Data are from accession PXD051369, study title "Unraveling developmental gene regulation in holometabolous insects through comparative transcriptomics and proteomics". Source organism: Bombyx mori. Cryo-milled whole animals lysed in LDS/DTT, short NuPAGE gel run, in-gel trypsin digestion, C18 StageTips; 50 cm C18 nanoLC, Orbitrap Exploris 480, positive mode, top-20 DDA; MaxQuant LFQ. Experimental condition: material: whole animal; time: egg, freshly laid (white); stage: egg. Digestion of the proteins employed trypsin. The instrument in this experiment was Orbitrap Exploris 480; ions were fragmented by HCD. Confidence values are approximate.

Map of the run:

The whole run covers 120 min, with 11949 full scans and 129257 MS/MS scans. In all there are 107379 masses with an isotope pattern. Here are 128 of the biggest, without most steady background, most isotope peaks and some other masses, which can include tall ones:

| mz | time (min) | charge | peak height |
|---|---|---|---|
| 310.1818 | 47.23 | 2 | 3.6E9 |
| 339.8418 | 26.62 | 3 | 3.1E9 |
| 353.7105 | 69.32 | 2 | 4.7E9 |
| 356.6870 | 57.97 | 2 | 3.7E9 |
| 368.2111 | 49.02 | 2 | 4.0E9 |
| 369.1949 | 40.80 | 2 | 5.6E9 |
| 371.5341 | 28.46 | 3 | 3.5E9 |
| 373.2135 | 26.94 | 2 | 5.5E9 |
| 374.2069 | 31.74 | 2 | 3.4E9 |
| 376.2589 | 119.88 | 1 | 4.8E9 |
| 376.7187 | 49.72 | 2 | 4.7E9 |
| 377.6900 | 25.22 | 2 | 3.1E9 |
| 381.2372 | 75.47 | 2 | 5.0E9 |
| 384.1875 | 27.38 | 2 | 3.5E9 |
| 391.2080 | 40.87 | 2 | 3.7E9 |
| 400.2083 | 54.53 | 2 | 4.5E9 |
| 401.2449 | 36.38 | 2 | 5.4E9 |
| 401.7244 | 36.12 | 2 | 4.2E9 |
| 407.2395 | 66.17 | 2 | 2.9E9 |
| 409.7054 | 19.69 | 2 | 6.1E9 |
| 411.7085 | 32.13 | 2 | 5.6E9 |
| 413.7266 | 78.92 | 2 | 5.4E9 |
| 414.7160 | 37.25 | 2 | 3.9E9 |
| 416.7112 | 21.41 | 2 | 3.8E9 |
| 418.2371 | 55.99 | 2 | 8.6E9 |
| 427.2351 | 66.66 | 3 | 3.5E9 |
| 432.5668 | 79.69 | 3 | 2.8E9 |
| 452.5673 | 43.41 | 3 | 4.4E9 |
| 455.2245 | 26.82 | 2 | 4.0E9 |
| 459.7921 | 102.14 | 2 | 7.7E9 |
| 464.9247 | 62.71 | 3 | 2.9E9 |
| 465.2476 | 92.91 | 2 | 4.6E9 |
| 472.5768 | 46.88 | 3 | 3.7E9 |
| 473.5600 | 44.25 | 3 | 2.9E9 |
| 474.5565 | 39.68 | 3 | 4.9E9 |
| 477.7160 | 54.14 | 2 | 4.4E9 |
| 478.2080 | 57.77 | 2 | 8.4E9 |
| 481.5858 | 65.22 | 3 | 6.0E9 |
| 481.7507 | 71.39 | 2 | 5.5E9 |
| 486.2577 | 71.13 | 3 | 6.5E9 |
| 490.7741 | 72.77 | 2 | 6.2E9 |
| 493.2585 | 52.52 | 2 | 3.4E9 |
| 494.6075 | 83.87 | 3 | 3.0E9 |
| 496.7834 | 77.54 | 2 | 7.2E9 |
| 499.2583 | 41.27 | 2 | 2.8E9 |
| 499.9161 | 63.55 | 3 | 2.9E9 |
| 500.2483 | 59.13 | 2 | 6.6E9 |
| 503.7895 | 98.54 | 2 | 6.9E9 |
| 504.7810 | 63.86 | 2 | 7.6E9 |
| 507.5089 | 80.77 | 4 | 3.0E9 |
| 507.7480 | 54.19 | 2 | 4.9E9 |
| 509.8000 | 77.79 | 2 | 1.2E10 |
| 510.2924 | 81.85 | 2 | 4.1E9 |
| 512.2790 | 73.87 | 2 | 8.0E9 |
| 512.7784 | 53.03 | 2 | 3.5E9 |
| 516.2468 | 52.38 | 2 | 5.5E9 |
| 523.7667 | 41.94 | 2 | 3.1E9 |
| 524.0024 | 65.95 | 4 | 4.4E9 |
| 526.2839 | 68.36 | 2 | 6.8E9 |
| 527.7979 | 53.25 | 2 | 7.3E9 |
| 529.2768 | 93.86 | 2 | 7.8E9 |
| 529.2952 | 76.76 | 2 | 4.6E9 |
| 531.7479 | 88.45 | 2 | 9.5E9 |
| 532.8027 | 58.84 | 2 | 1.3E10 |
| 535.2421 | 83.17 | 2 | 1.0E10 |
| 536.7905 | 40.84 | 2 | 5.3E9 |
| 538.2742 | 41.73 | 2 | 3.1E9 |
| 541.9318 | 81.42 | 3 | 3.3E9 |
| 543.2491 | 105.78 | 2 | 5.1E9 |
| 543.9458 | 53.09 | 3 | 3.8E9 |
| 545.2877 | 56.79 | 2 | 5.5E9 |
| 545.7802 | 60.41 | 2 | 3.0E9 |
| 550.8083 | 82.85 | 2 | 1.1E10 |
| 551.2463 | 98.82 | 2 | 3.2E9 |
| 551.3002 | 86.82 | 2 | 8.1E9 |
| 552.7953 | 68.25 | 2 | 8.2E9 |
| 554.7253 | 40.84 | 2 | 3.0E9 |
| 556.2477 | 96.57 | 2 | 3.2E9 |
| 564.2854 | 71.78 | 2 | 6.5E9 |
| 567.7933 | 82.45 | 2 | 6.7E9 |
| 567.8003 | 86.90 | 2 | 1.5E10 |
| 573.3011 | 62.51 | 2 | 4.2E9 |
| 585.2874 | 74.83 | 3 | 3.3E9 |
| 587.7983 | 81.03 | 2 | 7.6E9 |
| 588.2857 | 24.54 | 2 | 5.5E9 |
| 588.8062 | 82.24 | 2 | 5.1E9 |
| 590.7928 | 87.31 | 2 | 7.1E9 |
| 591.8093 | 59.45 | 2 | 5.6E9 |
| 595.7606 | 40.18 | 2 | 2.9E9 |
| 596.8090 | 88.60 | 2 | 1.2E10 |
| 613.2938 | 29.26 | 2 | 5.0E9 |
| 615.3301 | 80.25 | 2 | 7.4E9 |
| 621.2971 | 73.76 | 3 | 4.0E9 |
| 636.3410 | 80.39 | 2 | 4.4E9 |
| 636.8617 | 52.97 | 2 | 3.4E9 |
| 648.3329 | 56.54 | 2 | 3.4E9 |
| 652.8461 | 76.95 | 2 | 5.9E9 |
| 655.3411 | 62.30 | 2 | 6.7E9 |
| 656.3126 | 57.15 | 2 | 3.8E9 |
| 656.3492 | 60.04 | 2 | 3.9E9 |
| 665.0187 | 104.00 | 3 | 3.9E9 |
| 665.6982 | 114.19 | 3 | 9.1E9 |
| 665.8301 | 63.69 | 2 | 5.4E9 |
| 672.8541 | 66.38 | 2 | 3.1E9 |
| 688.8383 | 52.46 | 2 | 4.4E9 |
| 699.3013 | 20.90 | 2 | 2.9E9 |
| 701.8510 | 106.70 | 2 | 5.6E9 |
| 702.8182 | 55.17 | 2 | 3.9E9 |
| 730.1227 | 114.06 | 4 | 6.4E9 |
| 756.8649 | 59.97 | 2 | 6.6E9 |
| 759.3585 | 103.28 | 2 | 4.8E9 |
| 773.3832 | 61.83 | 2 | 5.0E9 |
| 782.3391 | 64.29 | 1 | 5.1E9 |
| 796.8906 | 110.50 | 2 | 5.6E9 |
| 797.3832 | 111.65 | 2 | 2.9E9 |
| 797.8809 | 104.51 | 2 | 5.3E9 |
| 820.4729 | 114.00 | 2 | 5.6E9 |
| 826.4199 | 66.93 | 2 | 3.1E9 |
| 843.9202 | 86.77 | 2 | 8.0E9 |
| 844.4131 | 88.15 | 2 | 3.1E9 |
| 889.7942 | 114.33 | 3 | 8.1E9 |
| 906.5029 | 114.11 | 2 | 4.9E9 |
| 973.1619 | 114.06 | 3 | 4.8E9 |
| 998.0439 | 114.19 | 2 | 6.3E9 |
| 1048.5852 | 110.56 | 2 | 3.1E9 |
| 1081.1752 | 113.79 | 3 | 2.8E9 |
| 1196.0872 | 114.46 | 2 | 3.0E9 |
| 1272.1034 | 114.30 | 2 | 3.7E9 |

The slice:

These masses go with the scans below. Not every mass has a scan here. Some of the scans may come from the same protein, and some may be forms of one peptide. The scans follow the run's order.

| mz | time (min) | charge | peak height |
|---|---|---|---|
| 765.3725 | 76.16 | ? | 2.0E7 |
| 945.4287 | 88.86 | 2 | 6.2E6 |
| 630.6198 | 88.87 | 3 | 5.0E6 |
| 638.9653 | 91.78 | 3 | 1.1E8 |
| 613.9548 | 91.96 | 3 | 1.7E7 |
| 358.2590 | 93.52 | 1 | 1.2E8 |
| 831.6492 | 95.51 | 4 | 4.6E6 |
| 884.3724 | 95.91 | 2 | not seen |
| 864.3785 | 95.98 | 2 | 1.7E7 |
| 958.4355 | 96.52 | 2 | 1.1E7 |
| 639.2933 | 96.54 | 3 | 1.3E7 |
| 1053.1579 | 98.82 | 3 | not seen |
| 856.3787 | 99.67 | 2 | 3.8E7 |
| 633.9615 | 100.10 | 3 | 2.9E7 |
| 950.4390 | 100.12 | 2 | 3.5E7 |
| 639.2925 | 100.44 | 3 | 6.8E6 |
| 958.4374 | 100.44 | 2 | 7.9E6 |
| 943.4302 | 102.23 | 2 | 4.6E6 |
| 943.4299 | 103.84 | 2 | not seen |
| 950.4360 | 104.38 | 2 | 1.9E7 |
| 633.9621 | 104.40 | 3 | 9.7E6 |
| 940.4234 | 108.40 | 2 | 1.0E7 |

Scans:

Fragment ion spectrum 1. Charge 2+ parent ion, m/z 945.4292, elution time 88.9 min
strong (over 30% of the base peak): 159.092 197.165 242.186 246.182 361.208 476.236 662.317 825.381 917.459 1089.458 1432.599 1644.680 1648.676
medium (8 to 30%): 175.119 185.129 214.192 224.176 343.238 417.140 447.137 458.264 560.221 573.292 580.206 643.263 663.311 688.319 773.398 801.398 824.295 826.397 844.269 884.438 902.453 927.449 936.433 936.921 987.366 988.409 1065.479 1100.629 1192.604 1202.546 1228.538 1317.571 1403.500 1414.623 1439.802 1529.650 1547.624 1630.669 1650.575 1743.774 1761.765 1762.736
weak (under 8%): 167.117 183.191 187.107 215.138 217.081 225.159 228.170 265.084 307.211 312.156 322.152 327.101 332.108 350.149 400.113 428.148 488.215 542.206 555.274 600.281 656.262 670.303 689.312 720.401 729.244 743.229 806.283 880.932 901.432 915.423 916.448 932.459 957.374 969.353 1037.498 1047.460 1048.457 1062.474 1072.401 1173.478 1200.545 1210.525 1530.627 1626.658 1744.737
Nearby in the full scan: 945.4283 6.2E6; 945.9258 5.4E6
Fragment annotation: {"immonium W": 159.09, "a2": 214.19, "internal-IT": 215.14, "internal-TD": 217.08, "b2-H2O": 224.18, "b2-NH3": 225.16, "y2-H2O": 228.17, "b2": 242.19, "y2": 246.18, "internal-TM(diox)": 265.08, "internal-M(diox)Y": 327.10, "internal-TDD": 332.11, "b3": 343.24, "internal-YW": 350.15, "y3": 361.21, "internal-WDD": 417.14, "internal-TM(diox)Y": 428.15, "internal-TDDD": 447.14, "b4": 458.26, "y4": 476.24, "b5-H2O": 555.27, "b5": 573.29, "internal-YWDD": 580.21, "y5": 662.32, "b6-H2O": 670.30, "b6": 688.32, "b7": 801.40, "y6": 825.38, "b8-H2O": 884.44, "b8": 902.45, "p-H2O(2+)": 936.43, "p-NH3(2+)": 936.92, "y7": 988.41, "b9-H2O": 1047.46, "b9-NH3": 1048.46, "b9": 1065.48, "y8": 1089.46, "a10": 1200.55, "y9": 1202.55, "b10-H2O": 1210.53, "b10": 1228.54, "y10": 1317.57, "b11": 1414.62, "y11": 1432.60, "b12": 1529.65, "y12": 1547.62, "b13-H2O": 1626.66, "y13-H2O": 1630.67, "b13": 1644.68, "y13": 1648.68, "y14-NH3": 1744.74, "y14": 1761.77}
Candidate: KITDDDLTM(diox)YWDDVK
Confidence: 90%
From: Vitellogenin (VG, Q27309)

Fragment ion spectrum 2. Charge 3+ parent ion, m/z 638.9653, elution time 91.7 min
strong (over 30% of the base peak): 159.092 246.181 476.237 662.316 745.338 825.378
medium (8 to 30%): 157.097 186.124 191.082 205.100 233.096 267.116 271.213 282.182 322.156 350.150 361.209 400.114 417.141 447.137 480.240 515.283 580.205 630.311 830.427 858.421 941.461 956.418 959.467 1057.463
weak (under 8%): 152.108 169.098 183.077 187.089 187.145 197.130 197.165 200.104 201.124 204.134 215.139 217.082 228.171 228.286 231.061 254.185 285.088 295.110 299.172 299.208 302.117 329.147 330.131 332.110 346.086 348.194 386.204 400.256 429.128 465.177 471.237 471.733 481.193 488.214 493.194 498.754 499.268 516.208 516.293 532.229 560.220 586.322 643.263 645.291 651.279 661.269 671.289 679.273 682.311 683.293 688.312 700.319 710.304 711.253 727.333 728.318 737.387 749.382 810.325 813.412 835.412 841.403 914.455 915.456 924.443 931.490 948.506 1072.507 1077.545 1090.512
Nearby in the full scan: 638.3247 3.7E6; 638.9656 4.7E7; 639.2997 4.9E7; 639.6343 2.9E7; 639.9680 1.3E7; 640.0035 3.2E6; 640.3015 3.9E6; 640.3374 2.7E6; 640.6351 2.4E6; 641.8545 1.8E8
Relative to scan 1, this peptide measures about 25.03 Da heavier. Shared peaks include that scan's y2, y3, y4, y5 and y6. Moved by the same mass: that scan's b9 to 1090.51.
Fragment annotation: {"immonium W": 159.09, "internal-IT-CO": 187.15, "internal-IT-H2O": 197.13, "internal-TM-CO": 205.10, "internal-IT": 215.14, "internal-TD": 217.08, "y2-H2O": 228.17, "internal-DD": 231.06, "internal-TM": 233.10, "y2": 246.18, "internal-MY-CO": 267.12, "a2": 271.21, "b2-NH3": 282.18, "internal-MY": 295.11, "b2": 299.21, "internal-WD": 302.12, "internal-YW-CO": 322.16, "internal-DDV": 330.13, "internal-TDD": 332.11, "internal-DDD": 346.09, "internal-YW": 350.15, "y3": 361.21, "b3": 400.26, "internal-WDD": 417.14, "internal-TDDD": 447.14, "internal-YWD": 465.18, "b8-H2O(2+)": 471.24, "y4": 476.24, "b8(2+)": 480.24, "internal-MYW": 481.19, "b4": 515.28, "internal-WDDV": 516.21, "internal-YWDD": 580.21, "b5": 630.31, "y5-NH3": 645.29, "y5": 662.32, "b6-H2O": 727.33, "b6": 745.34, "y6": 825.38, "a7": 830.43, "b7": 858.42, "b8-H2O": 941.46, "y7": 956.42, "b8": 959.47, "y8": 1057.46, "b9-H2O": 1072.51, "b9": 1090.51}
Candidate: K(cam)ITDDDLTMYWDDVK
Confidence: 75%
Also possible: (cam)-KITDDDLTMYWDDVK (confidence 15%)
The doubt is over which residue is modified.
From: Vitellogenin (VG, Q27309)

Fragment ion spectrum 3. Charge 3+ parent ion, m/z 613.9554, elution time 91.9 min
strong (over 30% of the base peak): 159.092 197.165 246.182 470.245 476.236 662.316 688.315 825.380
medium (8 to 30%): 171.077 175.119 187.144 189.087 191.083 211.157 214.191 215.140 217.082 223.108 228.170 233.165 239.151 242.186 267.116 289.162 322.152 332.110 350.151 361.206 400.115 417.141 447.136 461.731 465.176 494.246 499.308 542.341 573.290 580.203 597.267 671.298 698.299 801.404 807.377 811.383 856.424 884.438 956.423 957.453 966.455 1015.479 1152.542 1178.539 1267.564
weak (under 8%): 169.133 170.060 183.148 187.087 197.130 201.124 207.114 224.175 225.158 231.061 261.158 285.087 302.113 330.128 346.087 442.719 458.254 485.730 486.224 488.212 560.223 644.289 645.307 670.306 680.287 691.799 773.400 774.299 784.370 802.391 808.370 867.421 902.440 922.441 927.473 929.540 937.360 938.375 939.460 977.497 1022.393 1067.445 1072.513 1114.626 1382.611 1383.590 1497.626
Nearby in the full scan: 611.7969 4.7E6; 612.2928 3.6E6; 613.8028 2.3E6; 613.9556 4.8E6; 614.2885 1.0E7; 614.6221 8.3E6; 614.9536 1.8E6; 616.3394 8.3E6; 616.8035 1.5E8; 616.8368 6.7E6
Against scan 1, the neutral mass is about 50.00 Da lighter. Shared peaks include scan 1's b5, b6, b7, y2, y3, y4, y5 and y6. Moved by the same mass: scan 1's b9 to 1015.48, b10 to 1178.54, y9 to 1152.54, y10 to 1267.56, y11 to 1382.61.
Fragment annotation: {"immonium W": 159.09, "internal-LT(-h2o)-CO": 169.13, "internal-IT-CO": 187.14, "internal-TD-CO": 189.09, "internal-LT(-h2o)": 197.13, "a2": 214.19, "internal-IT": 215.14, "internal-TD": 217.08, "b2-H2O": 224.18, "b2-NH3": 225.16, "y2-H2O": 228.17, "internal-DD": 231.06, "b2": 242.19, "y2": 246.18, "internal-WD": 302.11, "internal-DDV": 330.13, "internal-TDD": 332.11, "internal-DDD": 346.09, "internal-YW": 350.15, "y3": 361.21, "internal-WDD": 417.14, "b8(2+)": 442.72, "internal-TDDD": 447.14, "b4": 458.25, "internal-YWD": 465.18, "y4": 476.24, "b5": 573.29, "internal-YWDD": 580.20, "y5": 662.32, "b6-H2O": 670.31, "b6-NH3": 671.30, "b6": 688.32, "y11(2+)": 691.80, "b7-NH3": 784.37, "b7": 801.40, "y6-H2O": 807.38, "y6": 825.38, "b8-NH3": 867.42, "b8": 884.44, "y7": 956.42, "b9": 1015.48, "y9": 1152.54, "b10": 1178.54, "y10": 1267.56, "y11": 1382.61, "y12": 1497.63}
Candidate: KITDDDLT(-h2o)MYWDDVK
Confidence: 90%
From: Vitellogenin (VG, Q27309)

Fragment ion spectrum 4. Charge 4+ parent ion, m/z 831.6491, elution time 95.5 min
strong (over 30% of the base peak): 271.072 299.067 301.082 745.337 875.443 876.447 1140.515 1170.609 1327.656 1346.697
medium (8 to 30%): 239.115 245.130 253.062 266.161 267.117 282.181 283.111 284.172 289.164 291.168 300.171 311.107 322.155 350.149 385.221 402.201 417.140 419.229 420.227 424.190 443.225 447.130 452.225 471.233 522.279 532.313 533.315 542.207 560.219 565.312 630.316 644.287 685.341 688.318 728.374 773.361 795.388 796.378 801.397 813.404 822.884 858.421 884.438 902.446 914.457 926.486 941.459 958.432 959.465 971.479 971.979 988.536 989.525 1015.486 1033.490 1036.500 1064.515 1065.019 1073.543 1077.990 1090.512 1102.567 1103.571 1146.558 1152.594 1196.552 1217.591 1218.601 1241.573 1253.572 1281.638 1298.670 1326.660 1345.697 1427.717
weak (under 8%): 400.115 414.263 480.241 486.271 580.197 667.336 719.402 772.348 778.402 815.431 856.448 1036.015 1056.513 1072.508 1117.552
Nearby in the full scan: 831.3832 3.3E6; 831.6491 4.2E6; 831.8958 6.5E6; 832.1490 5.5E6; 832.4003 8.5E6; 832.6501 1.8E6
Fragment annotation: {"y2-H2O": 266.16, "b2-NH3": 282.18, "y2": 284.17, "y3": 385.22, "internal-WDD": 417.14, "b8-H2O(2+)": 471.23, "b8(2+)": 480.24, "internal-QPFL": 486.27, "y4": 522.28, "b5": 630.32, "y5-H2O": 667.34, "y5": 685.34, "b6": 745.34, "y12(2+)": 778.40, "y6-H2O": 795.39, "y6-NH3": 796.38, "y6": 813.40, "b7": 858.42, "y14-H2O(2+)": 876.45, "y7": 926.49, "b8-H2O": 941.46, "b8": 959.47, "y16(2+)": 1036.02, "y8-NH3": 1056.51, "b9-H2O": 1072.51, "y8": 1073.54, "b9": 1090.51, "y17(2+)": 1117.55, "y9-H2O": 1152.59, "y9": 1170.61, "b10": 1253.57, "y10-NH3": 1281.64, "y10": 1298.67, "y11": 1427.72}
Candidate: K(cam)ITDDDLTMYWDDVKEQPFLQYHTHK
Confidence: 45%
Also possible: KITDDDLTMYWDDVK(cam)EQPFLQYHTHK (confidence 10%); (cam)-KITDDDLTMYWDDVKEQPFLQYHTHK (confidence 10%)
The doubt is over which residue is modified.
From: Vitellogenin (VG, Q27309), if the peptide is right

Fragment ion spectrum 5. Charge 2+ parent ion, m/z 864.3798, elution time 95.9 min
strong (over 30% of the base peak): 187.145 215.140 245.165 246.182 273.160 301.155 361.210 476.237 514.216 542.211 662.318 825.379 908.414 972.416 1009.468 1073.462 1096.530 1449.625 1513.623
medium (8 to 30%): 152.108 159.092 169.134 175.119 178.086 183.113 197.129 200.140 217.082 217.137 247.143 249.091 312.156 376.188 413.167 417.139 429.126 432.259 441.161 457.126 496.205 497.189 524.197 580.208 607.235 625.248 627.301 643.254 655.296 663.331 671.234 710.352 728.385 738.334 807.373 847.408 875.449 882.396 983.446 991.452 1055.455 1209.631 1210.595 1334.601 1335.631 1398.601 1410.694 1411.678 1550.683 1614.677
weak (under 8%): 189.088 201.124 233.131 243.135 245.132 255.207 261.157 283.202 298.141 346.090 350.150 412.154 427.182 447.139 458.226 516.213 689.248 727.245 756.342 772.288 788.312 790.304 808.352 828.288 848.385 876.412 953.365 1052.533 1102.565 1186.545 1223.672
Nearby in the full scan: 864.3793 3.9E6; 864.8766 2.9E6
Compared with scan 3, the neutral mass is about 112.10 Da lighter. The peaks in common include that scan's y2, y3, y4, y5 and y6.
Fragment annotation: {"immonium W": 159.09, "a2": 187.15, "internal-TD-CO": 189.09, "b2-H2O": 197.13, "b2": 215.14, "internal-TD": 217.08, "y2": 246.18, "internal-TM(ox)": 249.09, "b3-H2O": 312.16, "internal-YW": 350.15, "y3": 361.21, "internal-TM(ox)Y": 412.15, "internal-WDD": 417.14, "b4": 427.18, "internal-TDD(-h2o)D": 429.13, "internal-DD(-h2o)DL": 441.16, "y4-H2O": 458.23, "y4": 476.24, "internal-M(ox)YW": 497.19, "a5": 514.22, "internal-WDDV": 516.21, "b5-H2O": 524.20, "b5": 542.21, "internal-YWDD": 580.21, "a6": 627.30, "b6": 655.30, "y5": 662.32, "b7-H2O": 738.33, "b7": 756.34, "y6-H2O": 807.37, "y6-NH3": 808.35, "y6": 825.38, "y7-CH4SO": 908.41, "y7": 972.42, "y8-CH4SO": 1009.47, "y8-H2O": 1055.46, "y8": 1073.46, "y9": 1186.55, "y11-CH4SO": 1334.60, "y11": 1398.60, "y12-CH4SO": 1449.63, "y12": 1513.62, "y13": 1614.68}
Candidate: ITDD(-h2o)DLTM(ox)YWDDVK
Confidence: 60%
Also possible: ITDDD(-h2o)LTM(ox)YWDDVK (confidence 20%); ITD(-h2o)DDLTM(ox)YWDDVK (confidence 5%)
The doubt is over which residue is modified.
From: Vitellogenin (VG, Q27309)

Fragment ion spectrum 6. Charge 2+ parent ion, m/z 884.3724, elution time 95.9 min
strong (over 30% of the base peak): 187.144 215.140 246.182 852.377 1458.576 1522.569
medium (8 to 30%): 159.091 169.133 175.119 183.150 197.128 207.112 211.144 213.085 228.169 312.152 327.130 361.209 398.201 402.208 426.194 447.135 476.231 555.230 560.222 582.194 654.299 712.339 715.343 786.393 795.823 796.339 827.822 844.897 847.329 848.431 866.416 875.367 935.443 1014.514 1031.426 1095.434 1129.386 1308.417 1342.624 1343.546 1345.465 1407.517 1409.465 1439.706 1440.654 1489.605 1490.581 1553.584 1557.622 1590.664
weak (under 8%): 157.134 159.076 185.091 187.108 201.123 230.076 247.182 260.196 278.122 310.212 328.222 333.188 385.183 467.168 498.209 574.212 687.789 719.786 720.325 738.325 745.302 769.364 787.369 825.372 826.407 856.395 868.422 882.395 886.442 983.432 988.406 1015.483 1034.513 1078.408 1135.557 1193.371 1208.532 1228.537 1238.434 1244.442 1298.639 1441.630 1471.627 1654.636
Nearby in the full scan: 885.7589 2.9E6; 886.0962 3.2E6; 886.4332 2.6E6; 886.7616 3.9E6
Fragment annotation: nothing assigned
Candidate: none found

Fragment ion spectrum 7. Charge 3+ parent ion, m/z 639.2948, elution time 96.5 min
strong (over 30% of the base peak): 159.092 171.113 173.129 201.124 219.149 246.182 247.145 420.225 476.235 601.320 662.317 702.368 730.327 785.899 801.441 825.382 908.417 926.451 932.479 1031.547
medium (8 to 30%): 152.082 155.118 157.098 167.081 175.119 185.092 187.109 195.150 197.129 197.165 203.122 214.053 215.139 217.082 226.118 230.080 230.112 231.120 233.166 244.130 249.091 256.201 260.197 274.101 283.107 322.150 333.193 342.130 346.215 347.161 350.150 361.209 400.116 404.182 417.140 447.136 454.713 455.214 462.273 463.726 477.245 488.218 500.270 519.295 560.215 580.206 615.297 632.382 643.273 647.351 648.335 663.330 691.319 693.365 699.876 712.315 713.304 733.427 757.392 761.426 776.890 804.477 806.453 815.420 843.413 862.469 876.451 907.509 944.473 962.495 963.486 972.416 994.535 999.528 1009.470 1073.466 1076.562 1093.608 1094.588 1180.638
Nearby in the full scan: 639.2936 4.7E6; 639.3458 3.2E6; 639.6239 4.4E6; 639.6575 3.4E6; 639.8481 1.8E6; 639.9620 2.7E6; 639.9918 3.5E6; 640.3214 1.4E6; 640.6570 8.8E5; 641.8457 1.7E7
Relative to scan 1, this peptide measures about 26.02 Da heavier. Recurring here: scan 1's y2, y3, y4, y5 and y6.
Fragment annotation: {"immonium W": 159.09, "b1": 171.11, "y4-NH3(2+)": 230.11, "y2": 246.18, "a2": 256.20, "y3": 361.21, "y6-H2O(2+)": 404.18, "internal-WDD": 417.14, "internal-TDDD": 447.14, "b8-H2O(2+)": 463.73, "y4": 476.24, "b4": 500.27, "internal-YWDD": 580.21, "b5": 615.30, "y5": 662.32, "b6-H2O": 712.32, "b6-NH3": 713.30, "b6": 730.33, "a7": 815.42, "y6": 825.38, "b7": 843.41, "y7-CH4SO": 908.42, "b8-H2O": 926.45, "b8": 944.47, "y7": 972.42, "y8-CH4SO": 1009.47, "y8": 1073.47}
Candidate: (ac)-KITDDDLTM(ox)YWDDVK
Confidence: 90%
From: Vitellogenin (VG, Q27309)

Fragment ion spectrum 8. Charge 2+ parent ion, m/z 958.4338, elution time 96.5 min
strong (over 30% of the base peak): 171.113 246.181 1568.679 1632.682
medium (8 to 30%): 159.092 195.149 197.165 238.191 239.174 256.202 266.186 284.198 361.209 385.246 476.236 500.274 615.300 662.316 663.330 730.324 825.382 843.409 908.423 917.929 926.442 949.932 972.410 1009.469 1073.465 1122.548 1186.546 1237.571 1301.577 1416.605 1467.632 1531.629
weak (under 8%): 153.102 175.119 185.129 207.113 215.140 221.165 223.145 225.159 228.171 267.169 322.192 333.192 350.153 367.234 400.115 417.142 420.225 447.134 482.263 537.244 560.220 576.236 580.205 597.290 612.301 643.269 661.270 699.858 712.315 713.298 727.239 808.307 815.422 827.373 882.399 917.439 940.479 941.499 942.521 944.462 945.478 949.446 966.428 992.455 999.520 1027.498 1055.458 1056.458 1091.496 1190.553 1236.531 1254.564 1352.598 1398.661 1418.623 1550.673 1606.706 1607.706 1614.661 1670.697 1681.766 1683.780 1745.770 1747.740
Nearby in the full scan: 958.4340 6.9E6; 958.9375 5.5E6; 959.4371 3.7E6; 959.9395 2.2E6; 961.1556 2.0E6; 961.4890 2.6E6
Same neutral mass as scan 7, at another charge and at about the same time. Shared peaks include that scan's b8, y2, y3, y4, y5, y6, y7 and y8.
Fragment annotation: {"immonium W": 159.09, "b1": 171.11, "internal-IT": 215.14, "y2-H2O": 228.17, "y2": 246.18, "a2": 256.20, "b2-H2O": 266.19, "b2-NH3": 267.17, "b2": 284.20, "internal-YW": 350.15, "y3": 361.21, "b3-H2O": 367.23, "b3": 385.25, "internal-WDD": 417.14, "internal-TDDD": 447.13, "y4": 476.24, "b4-H2O": 482.26, "b4": 500.27, "internal-YWDD": 580.21, "b5-H2O": 597.29, "b5": 615.30, "y5": 662.32, "b6-H2O": 712.32, "b6-NH3": 713.30, "b6": 730.32, "a7": 815.42, "y6": 825.38, "b7": 843.41, "y7-CH4SO": 908.42, "b8-H2O": 926.44, "b8": 944.46, "p-NH3(2+)": 949.93, "y7": 972.41, "y8-CH4SO": 1009.47, "b9-CH4SO": 1027.50, "y8-H2O": 1055.46, "y8-H2O iso1": 1056.46, "y8": 1073.47, "b9": 1091.50, "y9-CH4SO": 1122.55, "y9": 1186.55, "b10-CH4SO": 1190.55, "y10-CH4SO": 1237.57, "b10": 1254.56, "y10": 1301.58, "y11-CH4SO": 1352.60, "y11": 1416.61, "y12-CH4SO": 1467.63, "y12": 1531.63, "y13-CH4SO": 1568.68, "y13-H2O": 1614.66, "y13": 1632.68, "b13": 1670.70, "y14-CH4SO": 1681.77, "y14": 1745.77}
Candidate: (ac)-KITDDDLTM(ox)YWDDVK
Confidence: 90%
From: Vitellogenin (VG, Q27309)

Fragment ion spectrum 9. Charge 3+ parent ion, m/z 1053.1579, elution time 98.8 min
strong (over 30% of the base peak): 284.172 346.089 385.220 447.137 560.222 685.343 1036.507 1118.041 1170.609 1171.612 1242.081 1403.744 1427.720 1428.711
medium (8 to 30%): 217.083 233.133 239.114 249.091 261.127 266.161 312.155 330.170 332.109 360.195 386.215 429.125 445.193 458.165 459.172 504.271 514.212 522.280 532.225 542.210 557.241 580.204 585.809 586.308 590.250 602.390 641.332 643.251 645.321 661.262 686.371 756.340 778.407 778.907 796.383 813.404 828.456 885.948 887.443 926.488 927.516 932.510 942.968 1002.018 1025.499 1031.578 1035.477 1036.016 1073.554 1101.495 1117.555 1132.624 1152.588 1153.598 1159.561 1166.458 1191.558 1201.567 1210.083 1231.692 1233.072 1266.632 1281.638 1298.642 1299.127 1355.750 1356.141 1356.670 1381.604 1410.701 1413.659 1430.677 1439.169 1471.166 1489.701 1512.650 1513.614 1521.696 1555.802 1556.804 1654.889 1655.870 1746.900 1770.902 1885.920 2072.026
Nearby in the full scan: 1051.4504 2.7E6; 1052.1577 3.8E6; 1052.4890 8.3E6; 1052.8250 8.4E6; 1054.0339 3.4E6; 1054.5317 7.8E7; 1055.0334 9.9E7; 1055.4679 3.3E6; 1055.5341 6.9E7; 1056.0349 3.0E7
Fragment annotation: {"internal-TD": 217.08, "internal-HT": 239.11, "internal-TM(ox)": 249.09, "y2-H2O": 266.16, "y2": 284.17, "b3-H2O": 312.16, "b3": 330.17, "internal-TDD": 332.11, "internal-DDD": 346.09, "y3": 385.22, "b4": 445.19, "internal-TDDD": 447.14, "internal-DDDL": 459.17, "y4-H2O": 504.27, "y4": 522.28, "b5-H2O": 542.21, "b5": 560.22, "y9(2+)": 585.81, "y9(2+) iso1": 586.31, "y10-H2O(2+)": 641.33, "y5": 685.34, "b7-H2O": 756.34, "y12(2+)": 778.91, "y6-NH3": 796.38, "y6": 813.40, "y14(2+)": 885.95, "y7": 926.49, "y16(2+)": 1036.51, "y8": 1073.55, "y17(2+)": 1118.04, "y9-H2O": 1152.59, "y9-NH3": 1153.60, "y18-CH4SO(2+)": 1159.56, "y9": 1170.61, "y9 iso1": 1171.61, "y18(2+)": 1191.56, "y19-CH4SO(2+)": 1210.08, "y19-H2O(2+)": 1233.07, "y19(2+)": 1242.08, "y20-CH4SO(2+)": 1266.63, "y10-H2O": 1281.64, "y20(2+)": 1298.64, "y21(2+)": 1356.14, "y11-H2O": 1410.70, "y22(2+)": 1413.66, "y11": 1428.71, "y23-CH4SO(2+)": 1439.17, "y23(2+)": 1471.17, "y24-H2O(2+)": 1512.65, "y24(2+)": 1521.70, "y12": 1556.80, "y13": 1655.87, "y14": 1770.90, "y15": 1885.92, "y16": 2072.03}
Candidate: ITDDDLTM(ox)YWDDVKEQ(deam)PFLQYHTHK isolated at M+2
Confidence: 90%
From: Vitellogenin (VG, Q27309)

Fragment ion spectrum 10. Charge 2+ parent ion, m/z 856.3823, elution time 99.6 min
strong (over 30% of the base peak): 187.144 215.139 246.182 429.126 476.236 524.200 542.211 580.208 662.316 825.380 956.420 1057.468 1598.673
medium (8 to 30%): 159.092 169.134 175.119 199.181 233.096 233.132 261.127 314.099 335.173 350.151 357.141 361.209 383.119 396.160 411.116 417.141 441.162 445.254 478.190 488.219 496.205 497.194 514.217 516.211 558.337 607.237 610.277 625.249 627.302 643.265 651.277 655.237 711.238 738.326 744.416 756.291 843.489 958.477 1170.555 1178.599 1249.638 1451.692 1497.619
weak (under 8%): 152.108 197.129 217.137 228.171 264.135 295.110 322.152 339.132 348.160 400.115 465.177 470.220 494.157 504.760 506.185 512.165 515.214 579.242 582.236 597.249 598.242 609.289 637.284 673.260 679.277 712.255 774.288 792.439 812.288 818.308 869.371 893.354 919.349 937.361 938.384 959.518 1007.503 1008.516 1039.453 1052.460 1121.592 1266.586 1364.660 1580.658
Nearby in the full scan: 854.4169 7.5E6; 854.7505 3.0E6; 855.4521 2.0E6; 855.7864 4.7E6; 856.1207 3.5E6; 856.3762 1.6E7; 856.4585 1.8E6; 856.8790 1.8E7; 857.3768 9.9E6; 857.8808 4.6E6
Fragment annotation: {"immonium W": 159.09, "a2": 187.14, "b2-H2O": 197.13, "b2": 215.14, "y2-H2O": 228.17, "internal-TM": 233.10, "y2": 246.18, "internal-MY": 295.11, "internal-TD(-h2o)D": 314.10, "internal-YW": 350.15, "y3": 361.21, "internal-TMY": 396.16, "internal-WDD": 417.14, "internal-TD(-h2o)DD": 429.13, "internal-D(-h2o)DDL": 441.16, "internal-YWD": 465.18, "y4": 476.24, "a5": 514.22, "internal-WDDV": 516.21, "b5-H2O": 524.20, "b5": 542.21, "internal-YWDD": 580.21, "internal-TMYW": 582.24, "b6-H2O": 637.28, "y5": 662.32, "b7-H2O": 738.33, "y6": 825.38, "b8-H2O": 869.37, "y7": 956.42, "y8-H2O": 1039.45, "y8": 1057.47, "y9": 1170.56, "y12": 1497.62, "y13-H2O": 1580.66, "y13": 1598.67}
Candidate: ITD(-h2o)DDLTMYWDDVK
Confidence: 30%
Also possible: ITDDD(-h2o)LTMYWDDVK (confidence 30%); ITDD(-h2o)DLTMYWDDVK (confidence 30%)
The doubt is over which residue is modified.
From: Vitellogenin (VG, Q27309)

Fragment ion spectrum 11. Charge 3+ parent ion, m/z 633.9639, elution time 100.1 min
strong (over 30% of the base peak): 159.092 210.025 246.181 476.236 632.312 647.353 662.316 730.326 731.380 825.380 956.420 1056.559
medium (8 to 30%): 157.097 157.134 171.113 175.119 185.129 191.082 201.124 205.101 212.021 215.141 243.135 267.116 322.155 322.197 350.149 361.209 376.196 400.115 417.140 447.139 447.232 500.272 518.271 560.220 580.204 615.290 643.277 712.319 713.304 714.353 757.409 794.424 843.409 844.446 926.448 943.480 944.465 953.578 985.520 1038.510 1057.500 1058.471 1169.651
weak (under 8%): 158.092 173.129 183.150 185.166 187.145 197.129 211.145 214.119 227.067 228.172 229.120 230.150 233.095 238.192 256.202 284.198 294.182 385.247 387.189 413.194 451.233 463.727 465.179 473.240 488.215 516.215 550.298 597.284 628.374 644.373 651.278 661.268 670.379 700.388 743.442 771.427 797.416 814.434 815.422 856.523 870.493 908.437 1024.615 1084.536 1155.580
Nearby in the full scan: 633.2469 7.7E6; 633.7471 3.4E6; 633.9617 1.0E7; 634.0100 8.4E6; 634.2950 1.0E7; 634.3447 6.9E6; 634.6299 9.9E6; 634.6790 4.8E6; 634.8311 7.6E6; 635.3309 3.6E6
Compared with scan 8, this peptide measures about 15.98 Da lighter. Shared peaks include scan 8's b6, b7, b8, y2, y3, y4, y5 and y6. Shifted by that mass: scan 8's y7 to 956.42.
Fragment annotation: {"immonium W": 159.09, "b1": 171.11, "y2-H2O": 228.17, "y2": 246.18, "a2": 256.20, "b2": 284.20, "y3": 361.21, "b3": 385.25, "y6(2+)": 413.19, "internal-WDD": 417.14, "internal-TDDD": 447.14, "b8-H2O(2+)": 463.73, "internal-YWD": 465.18, "y4": 476.24, "b4": 500.27, "internal-YWDD": 580.20, "b5-H2O": 597.28, "y5": 662.32, "b6-H2O": 712.32, "b6-NH3": 713.30, "b6": 730.33, "a7": 815.42, "y6": 825.38, "b7": 843.41, "b8-H2O": 926.45, "b8": 944.47, "y7": 956.42, "b9-NH3": 1058.47}
Candidate: (ac)-KITDDDLTMYWDDVK
Confidence: 90%
From: Vitellogenin (VG, Q27309)

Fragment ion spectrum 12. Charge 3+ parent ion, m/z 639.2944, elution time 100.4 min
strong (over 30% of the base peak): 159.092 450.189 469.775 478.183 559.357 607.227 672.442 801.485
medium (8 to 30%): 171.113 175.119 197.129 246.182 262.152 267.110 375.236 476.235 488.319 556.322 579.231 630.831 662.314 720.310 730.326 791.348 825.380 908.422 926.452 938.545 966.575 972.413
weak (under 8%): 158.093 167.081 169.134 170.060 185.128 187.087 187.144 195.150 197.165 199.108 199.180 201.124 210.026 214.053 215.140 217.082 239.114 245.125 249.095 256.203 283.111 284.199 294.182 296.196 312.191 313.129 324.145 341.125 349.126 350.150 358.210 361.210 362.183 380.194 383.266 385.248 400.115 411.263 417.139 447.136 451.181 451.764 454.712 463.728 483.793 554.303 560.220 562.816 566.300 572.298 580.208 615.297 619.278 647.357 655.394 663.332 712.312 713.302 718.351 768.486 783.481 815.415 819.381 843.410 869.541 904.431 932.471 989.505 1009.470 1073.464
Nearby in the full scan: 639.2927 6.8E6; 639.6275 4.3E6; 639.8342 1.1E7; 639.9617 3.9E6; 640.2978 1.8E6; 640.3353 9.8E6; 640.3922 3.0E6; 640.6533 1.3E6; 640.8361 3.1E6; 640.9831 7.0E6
Same precursor as scan 7, but 4 min later. Recurring here: scan 7's b7, y2, y3, y4, y5, y6, y7 and y8.
Fragment annotation: {"immonium W": 159.09, "b1": 171.11, "y2": 246.18, "a2": 256.20, "b2": 284.20, "y3": 361.21, "b3": 385.25, "internal-WDD": 417.14, "internal-TDDD": 447.14, "b8-H2O(2+)": 463.73, "y4": 476.24, "internal-YWDD": 580.21, "b5": 615.30, "y5": 662.31, "b6-H2O": 712.31, "b6-NH3": 713.30, "b6": 730.33, "a7": 815.42, "y6": 825.38, "b7": 843.41, "y7-CH4SO": 908.42, "b8-H2O": 926.45, "y7": 972.41, "y8-CH4SO": 1009.47, "y8": 1073.46}
Candidate: (ac)-KITDDDLTM(ox)YWDDVK
Confidence: 85%
From: Vitellogenin (VG, Q27309)

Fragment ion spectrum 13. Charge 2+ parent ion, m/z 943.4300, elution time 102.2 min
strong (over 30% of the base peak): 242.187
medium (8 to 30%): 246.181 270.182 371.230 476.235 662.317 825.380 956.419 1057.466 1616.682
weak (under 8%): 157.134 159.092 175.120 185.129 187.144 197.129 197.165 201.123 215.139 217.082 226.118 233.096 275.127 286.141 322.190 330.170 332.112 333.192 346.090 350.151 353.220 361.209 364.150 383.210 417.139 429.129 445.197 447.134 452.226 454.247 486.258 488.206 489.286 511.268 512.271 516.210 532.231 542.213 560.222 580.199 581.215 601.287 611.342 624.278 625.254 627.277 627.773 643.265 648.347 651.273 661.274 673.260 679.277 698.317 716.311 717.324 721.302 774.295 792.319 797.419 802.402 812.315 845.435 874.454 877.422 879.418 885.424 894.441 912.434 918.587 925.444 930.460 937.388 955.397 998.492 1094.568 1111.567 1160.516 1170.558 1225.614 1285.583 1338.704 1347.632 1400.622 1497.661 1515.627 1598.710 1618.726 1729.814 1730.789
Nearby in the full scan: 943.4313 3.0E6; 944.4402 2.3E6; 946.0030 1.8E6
Compared with scan 1, the neutral mass is about 4.00 Da lighter. Recurring here: scan 1's y2, y3, y4, y5 and y6.
Fragment annotation: {"immonium W": 159.09, "internal-IT-CO": 187.14, "internal-IT-H2O": 197.13, "internal-IT": 215.14, "internal-TD": 217.08, "internal-TM": 233.10, "a2": 242.19, "y2": 246.18, "b2": 270.18, "internal-ITD": 330.17, "internal-TDD": 332.11, "internal-DDD": 346.09, "internal-YW": 350.15, "b3-H2O": 353.22, "y3": 361.21, "b3": 371.23, "internal-WDD": 417.14, "internal-ITDD": 445.20, "internal-TDDD": 447.13, "y4": 476.24, "b4": 486.26, "internal-WDDV": 516.21, "b5": 601.29, "y5": 662.32, "b6": 716.31, "y6": 825.38, "b8-H2O": 912.43, "y7": 956.42, "y8": 1057.47, "y9": 1170.56, "y10": 1285.58, "y11": 1400.62, "y12": 1515.63, "y13": 1616.68}
Candidate: K(fo)ITDDDLTMYWDDVK
Confidence: 90%
From: Vitellogenin (VG, Q27309)

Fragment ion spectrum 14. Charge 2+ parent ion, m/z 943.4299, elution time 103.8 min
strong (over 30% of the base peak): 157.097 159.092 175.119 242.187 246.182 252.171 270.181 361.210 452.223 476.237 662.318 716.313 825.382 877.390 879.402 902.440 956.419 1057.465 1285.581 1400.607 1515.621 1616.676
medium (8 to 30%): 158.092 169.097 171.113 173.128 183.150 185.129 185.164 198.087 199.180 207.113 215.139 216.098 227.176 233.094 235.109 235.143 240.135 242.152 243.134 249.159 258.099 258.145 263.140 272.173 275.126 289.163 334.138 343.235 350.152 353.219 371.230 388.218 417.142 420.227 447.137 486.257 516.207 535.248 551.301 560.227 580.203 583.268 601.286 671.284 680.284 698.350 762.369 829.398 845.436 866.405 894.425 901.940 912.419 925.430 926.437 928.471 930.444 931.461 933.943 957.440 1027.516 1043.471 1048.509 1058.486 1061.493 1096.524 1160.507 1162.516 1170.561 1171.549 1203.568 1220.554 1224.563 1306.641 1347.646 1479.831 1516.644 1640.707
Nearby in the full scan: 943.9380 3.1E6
Same precursor as scan 13, but 2 min later. A modification may sit on another residue here, which would move the fragments between the two sites. The peaks in common include scan 13's y6, y7, y8, y9, y10, y11, y12 and y13.
Fragment annotation: {"b1": 157.10, "immonium W": 159.09, "internal-IT": 215.14, "internal-TM": 233.09, "a2": 242.19, "y2": 246.18, "b2-H2O": 252.17, "b2": 270.18, "a3": 343.24, "internal-YW": 350.15, "b3-H2O": 353.22, "y3": 361.21, "b3": 371.23, "internal-WDD": 417.14, "internal-TDDD": 447.14, "y4": 476.24, "b4": 486.26, "internal-WDDV": 516.21, "internal-YWDD": 580.20, "b5-H2O": 583.27, "b5": 601.29, "y5": 662.32, "b6": 716.31, "y6": 825.38, "b7": 829.40, "b8": 930.44, "y7": 956.42, "b9-H2O": 1043.47, "y8": 1057.47, "b9": 1061.49, "y9": 1170.56, "b10": 1224.56, "y10": 1285.58, "y11": 1400.61, "y12": 1515.62, "y13": 1616.68, "b13": 1640.71}
Candidate: (fo)-KITDDDLTMYWDDVK
Confidence: 90%
From: Vitellogenin (VG, Q27309)

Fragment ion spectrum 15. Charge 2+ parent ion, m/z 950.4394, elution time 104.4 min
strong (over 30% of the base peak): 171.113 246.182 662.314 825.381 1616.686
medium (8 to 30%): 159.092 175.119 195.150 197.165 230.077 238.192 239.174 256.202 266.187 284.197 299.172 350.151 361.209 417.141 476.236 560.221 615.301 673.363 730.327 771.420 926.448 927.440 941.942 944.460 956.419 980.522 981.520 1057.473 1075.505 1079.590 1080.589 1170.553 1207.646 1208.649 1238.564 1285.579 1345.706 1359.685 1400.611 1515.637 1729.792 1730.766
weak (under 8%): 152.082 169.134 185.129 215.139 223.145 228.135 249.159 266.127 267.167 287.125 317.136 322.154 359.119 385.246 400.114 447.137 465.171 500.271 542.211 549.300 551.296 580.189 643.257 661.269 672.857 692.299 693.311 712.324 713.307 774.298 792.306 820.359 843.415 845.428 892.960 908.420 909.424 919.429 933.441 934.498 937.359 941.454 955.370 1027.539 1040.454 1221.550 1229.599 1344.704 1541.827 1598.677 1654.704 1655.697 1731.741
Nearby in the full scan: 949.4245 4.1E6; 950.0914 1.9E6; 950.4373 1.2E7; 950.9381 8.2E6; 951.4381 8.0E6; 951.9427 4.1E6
The same neutral mass as scan 11, in a different charge state, but 4 min later. The peaks in common include that scan's b7, b8, y2, y3, y4, y5, y6 and y7.
Fragment annotation: {"immonium W": 159.09, "b1": 171.11, "internal-IT": 215.14, "y2": 246.18, "a2": 256.20, "b2-H2O": 266.19, "b2-NH3": 267.17, "b2": 284.20, "internal-YW-CO": 322.15, "internal-YW": 350.15, "y3": 361.21, "b3": 385.25, "internal-WDD": 417.14, "internal-TDDD": 447.14, "y4": 476.24, "b4": 500.27, "b5": 615.30, "y5": 662.31, "y11-NH3(2+)": 692.30, "b6-H2O": 712.32, "b6-NH3": 713.31, "b6": 730.33, "y6": 825.38, "b7": 843.42, "b8-H2O": 926.45, "b8-NH3": 927.44, "b8": 944.46, "y7": 956.42, "y8": 1057.47, "b9": 1075.51, "y9": 1170.55, "b10": 1238.56, "y10": 1285.58, "y11": 1400.61, "y12": 1515.64, "y13-H2O": 1598.68, "y13": 1616.69, "b13": 1654.70, "b13 iso1": 1655.70}
Candidate: (ac)-KITDDDLTMYWDDVK
Confidence: 90%
From: Vitellogenin (VG, Q27309)

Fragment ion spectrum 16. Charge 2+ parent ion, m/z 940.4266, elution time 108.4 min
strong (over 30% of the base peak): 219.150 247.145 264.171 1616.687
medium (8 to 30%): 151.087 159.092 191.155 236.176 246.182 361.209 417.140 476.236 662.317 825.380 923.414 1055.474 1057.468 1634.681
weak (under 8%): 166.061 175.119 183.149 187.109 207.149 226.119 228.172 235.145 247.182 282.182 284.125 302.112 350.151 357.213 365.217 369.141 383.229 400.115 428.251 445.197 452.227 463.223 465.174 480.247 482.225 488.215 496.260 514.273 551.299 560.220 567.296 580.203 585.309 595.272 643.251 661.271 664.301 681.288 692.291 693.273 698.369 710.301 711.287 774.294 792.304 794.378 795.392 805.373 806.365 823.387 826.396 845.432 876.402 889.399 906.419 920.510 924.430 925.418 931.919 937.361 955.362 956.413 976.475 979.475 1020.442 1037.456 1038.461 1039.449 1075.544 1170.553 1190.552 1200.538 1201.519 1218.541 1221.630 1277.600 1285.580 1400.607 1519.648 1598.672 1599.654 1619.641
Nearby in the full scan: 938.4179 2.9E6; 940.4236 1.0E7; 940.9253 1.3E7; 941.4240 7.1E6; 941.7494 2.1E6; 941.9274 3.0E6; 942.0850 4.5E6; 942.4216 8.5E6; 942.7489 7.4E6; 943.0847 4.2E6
Fragment annotation: nothing assigned
Candidate: no peptide assigned

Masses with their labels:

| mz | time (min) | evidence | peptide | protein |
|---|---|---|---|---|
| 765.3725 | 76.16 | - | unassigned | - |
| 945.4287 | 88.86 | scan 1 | KITDDDLTM(diox)YWDDVK | VG |
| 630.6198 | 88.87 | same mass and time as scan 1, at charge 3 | KITDDDLTM(diox)YWDDVK | VG |
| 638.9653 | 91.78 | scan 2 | K(cam)ITDDDLTMYWDDVK (site uncertain) | VG |
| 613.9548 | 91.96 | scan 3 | KITDDDLT(-h2o)MYWDDVK | VG |
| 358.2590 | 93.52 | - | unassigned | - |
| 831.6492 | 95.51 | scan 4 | K(cam)ITDDDLTMYWDDVKEQPFLQYHTHK (only a guess) | VG, if the peptide is right |
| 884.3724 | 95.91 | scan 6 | unassigned | - |
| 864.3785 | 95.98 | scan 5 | ITDD(-h2o)DLTM(ox)YWDDVK (site uncertain) | VG |
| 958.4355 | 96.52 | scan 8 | (ac)-KITDDDLTM(ox)YWDDVK | VG |
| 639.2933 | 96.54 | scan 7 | (ac)-KITDDDLTM(ox)YWDDVK | VG |
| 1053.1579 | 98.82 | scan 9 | ITDDDLTM(ox)YWDDVKEQ(deam)PFLQYHTHK isolated at M+2 | VG |
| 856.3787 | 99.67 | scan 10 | ITD(-h2o)DDLTMYWDDVK (site uncertain) | VG |
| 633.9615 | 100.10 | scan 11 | (ac)-KITDDDLTMYWDDVK | VG |
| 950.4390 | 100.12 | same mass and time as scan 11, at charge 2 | (ac)-KITDDDLTMYWDDVK | VG |
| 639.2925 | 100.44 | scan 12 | (ac)-KITDDDLTM(ox)YWDDVK | VG |
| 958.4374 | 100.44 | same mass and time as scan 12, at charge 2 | (ac)-KITDDDLTM(ox)YWDDVK | VG |
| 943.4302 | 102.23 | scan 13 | K(fo)ITDDDLTMYWDDVK | VG |
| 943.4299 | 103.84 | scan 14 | (fo)-KITDDDLTMYWDDVK | VG |
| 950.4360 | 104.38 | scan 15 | (ac)-KITDDDLTMYWDDVK | VG |
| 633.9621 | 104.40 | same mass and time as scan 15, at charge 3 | (ac)-KITDDDLTMYWDDVK | VG |
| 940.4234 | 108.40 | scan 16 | unassigned | - |

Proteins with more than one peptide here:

- Scans 1, 2, 3, 5, 7, 8, 9, 10, 11, 12, 13, 14 and 15: 3 peptides of Vitellogenin (VG, Q27309). These scans cover residues 1540-1565 of its 1782 residues. Scan 4 may belong here too.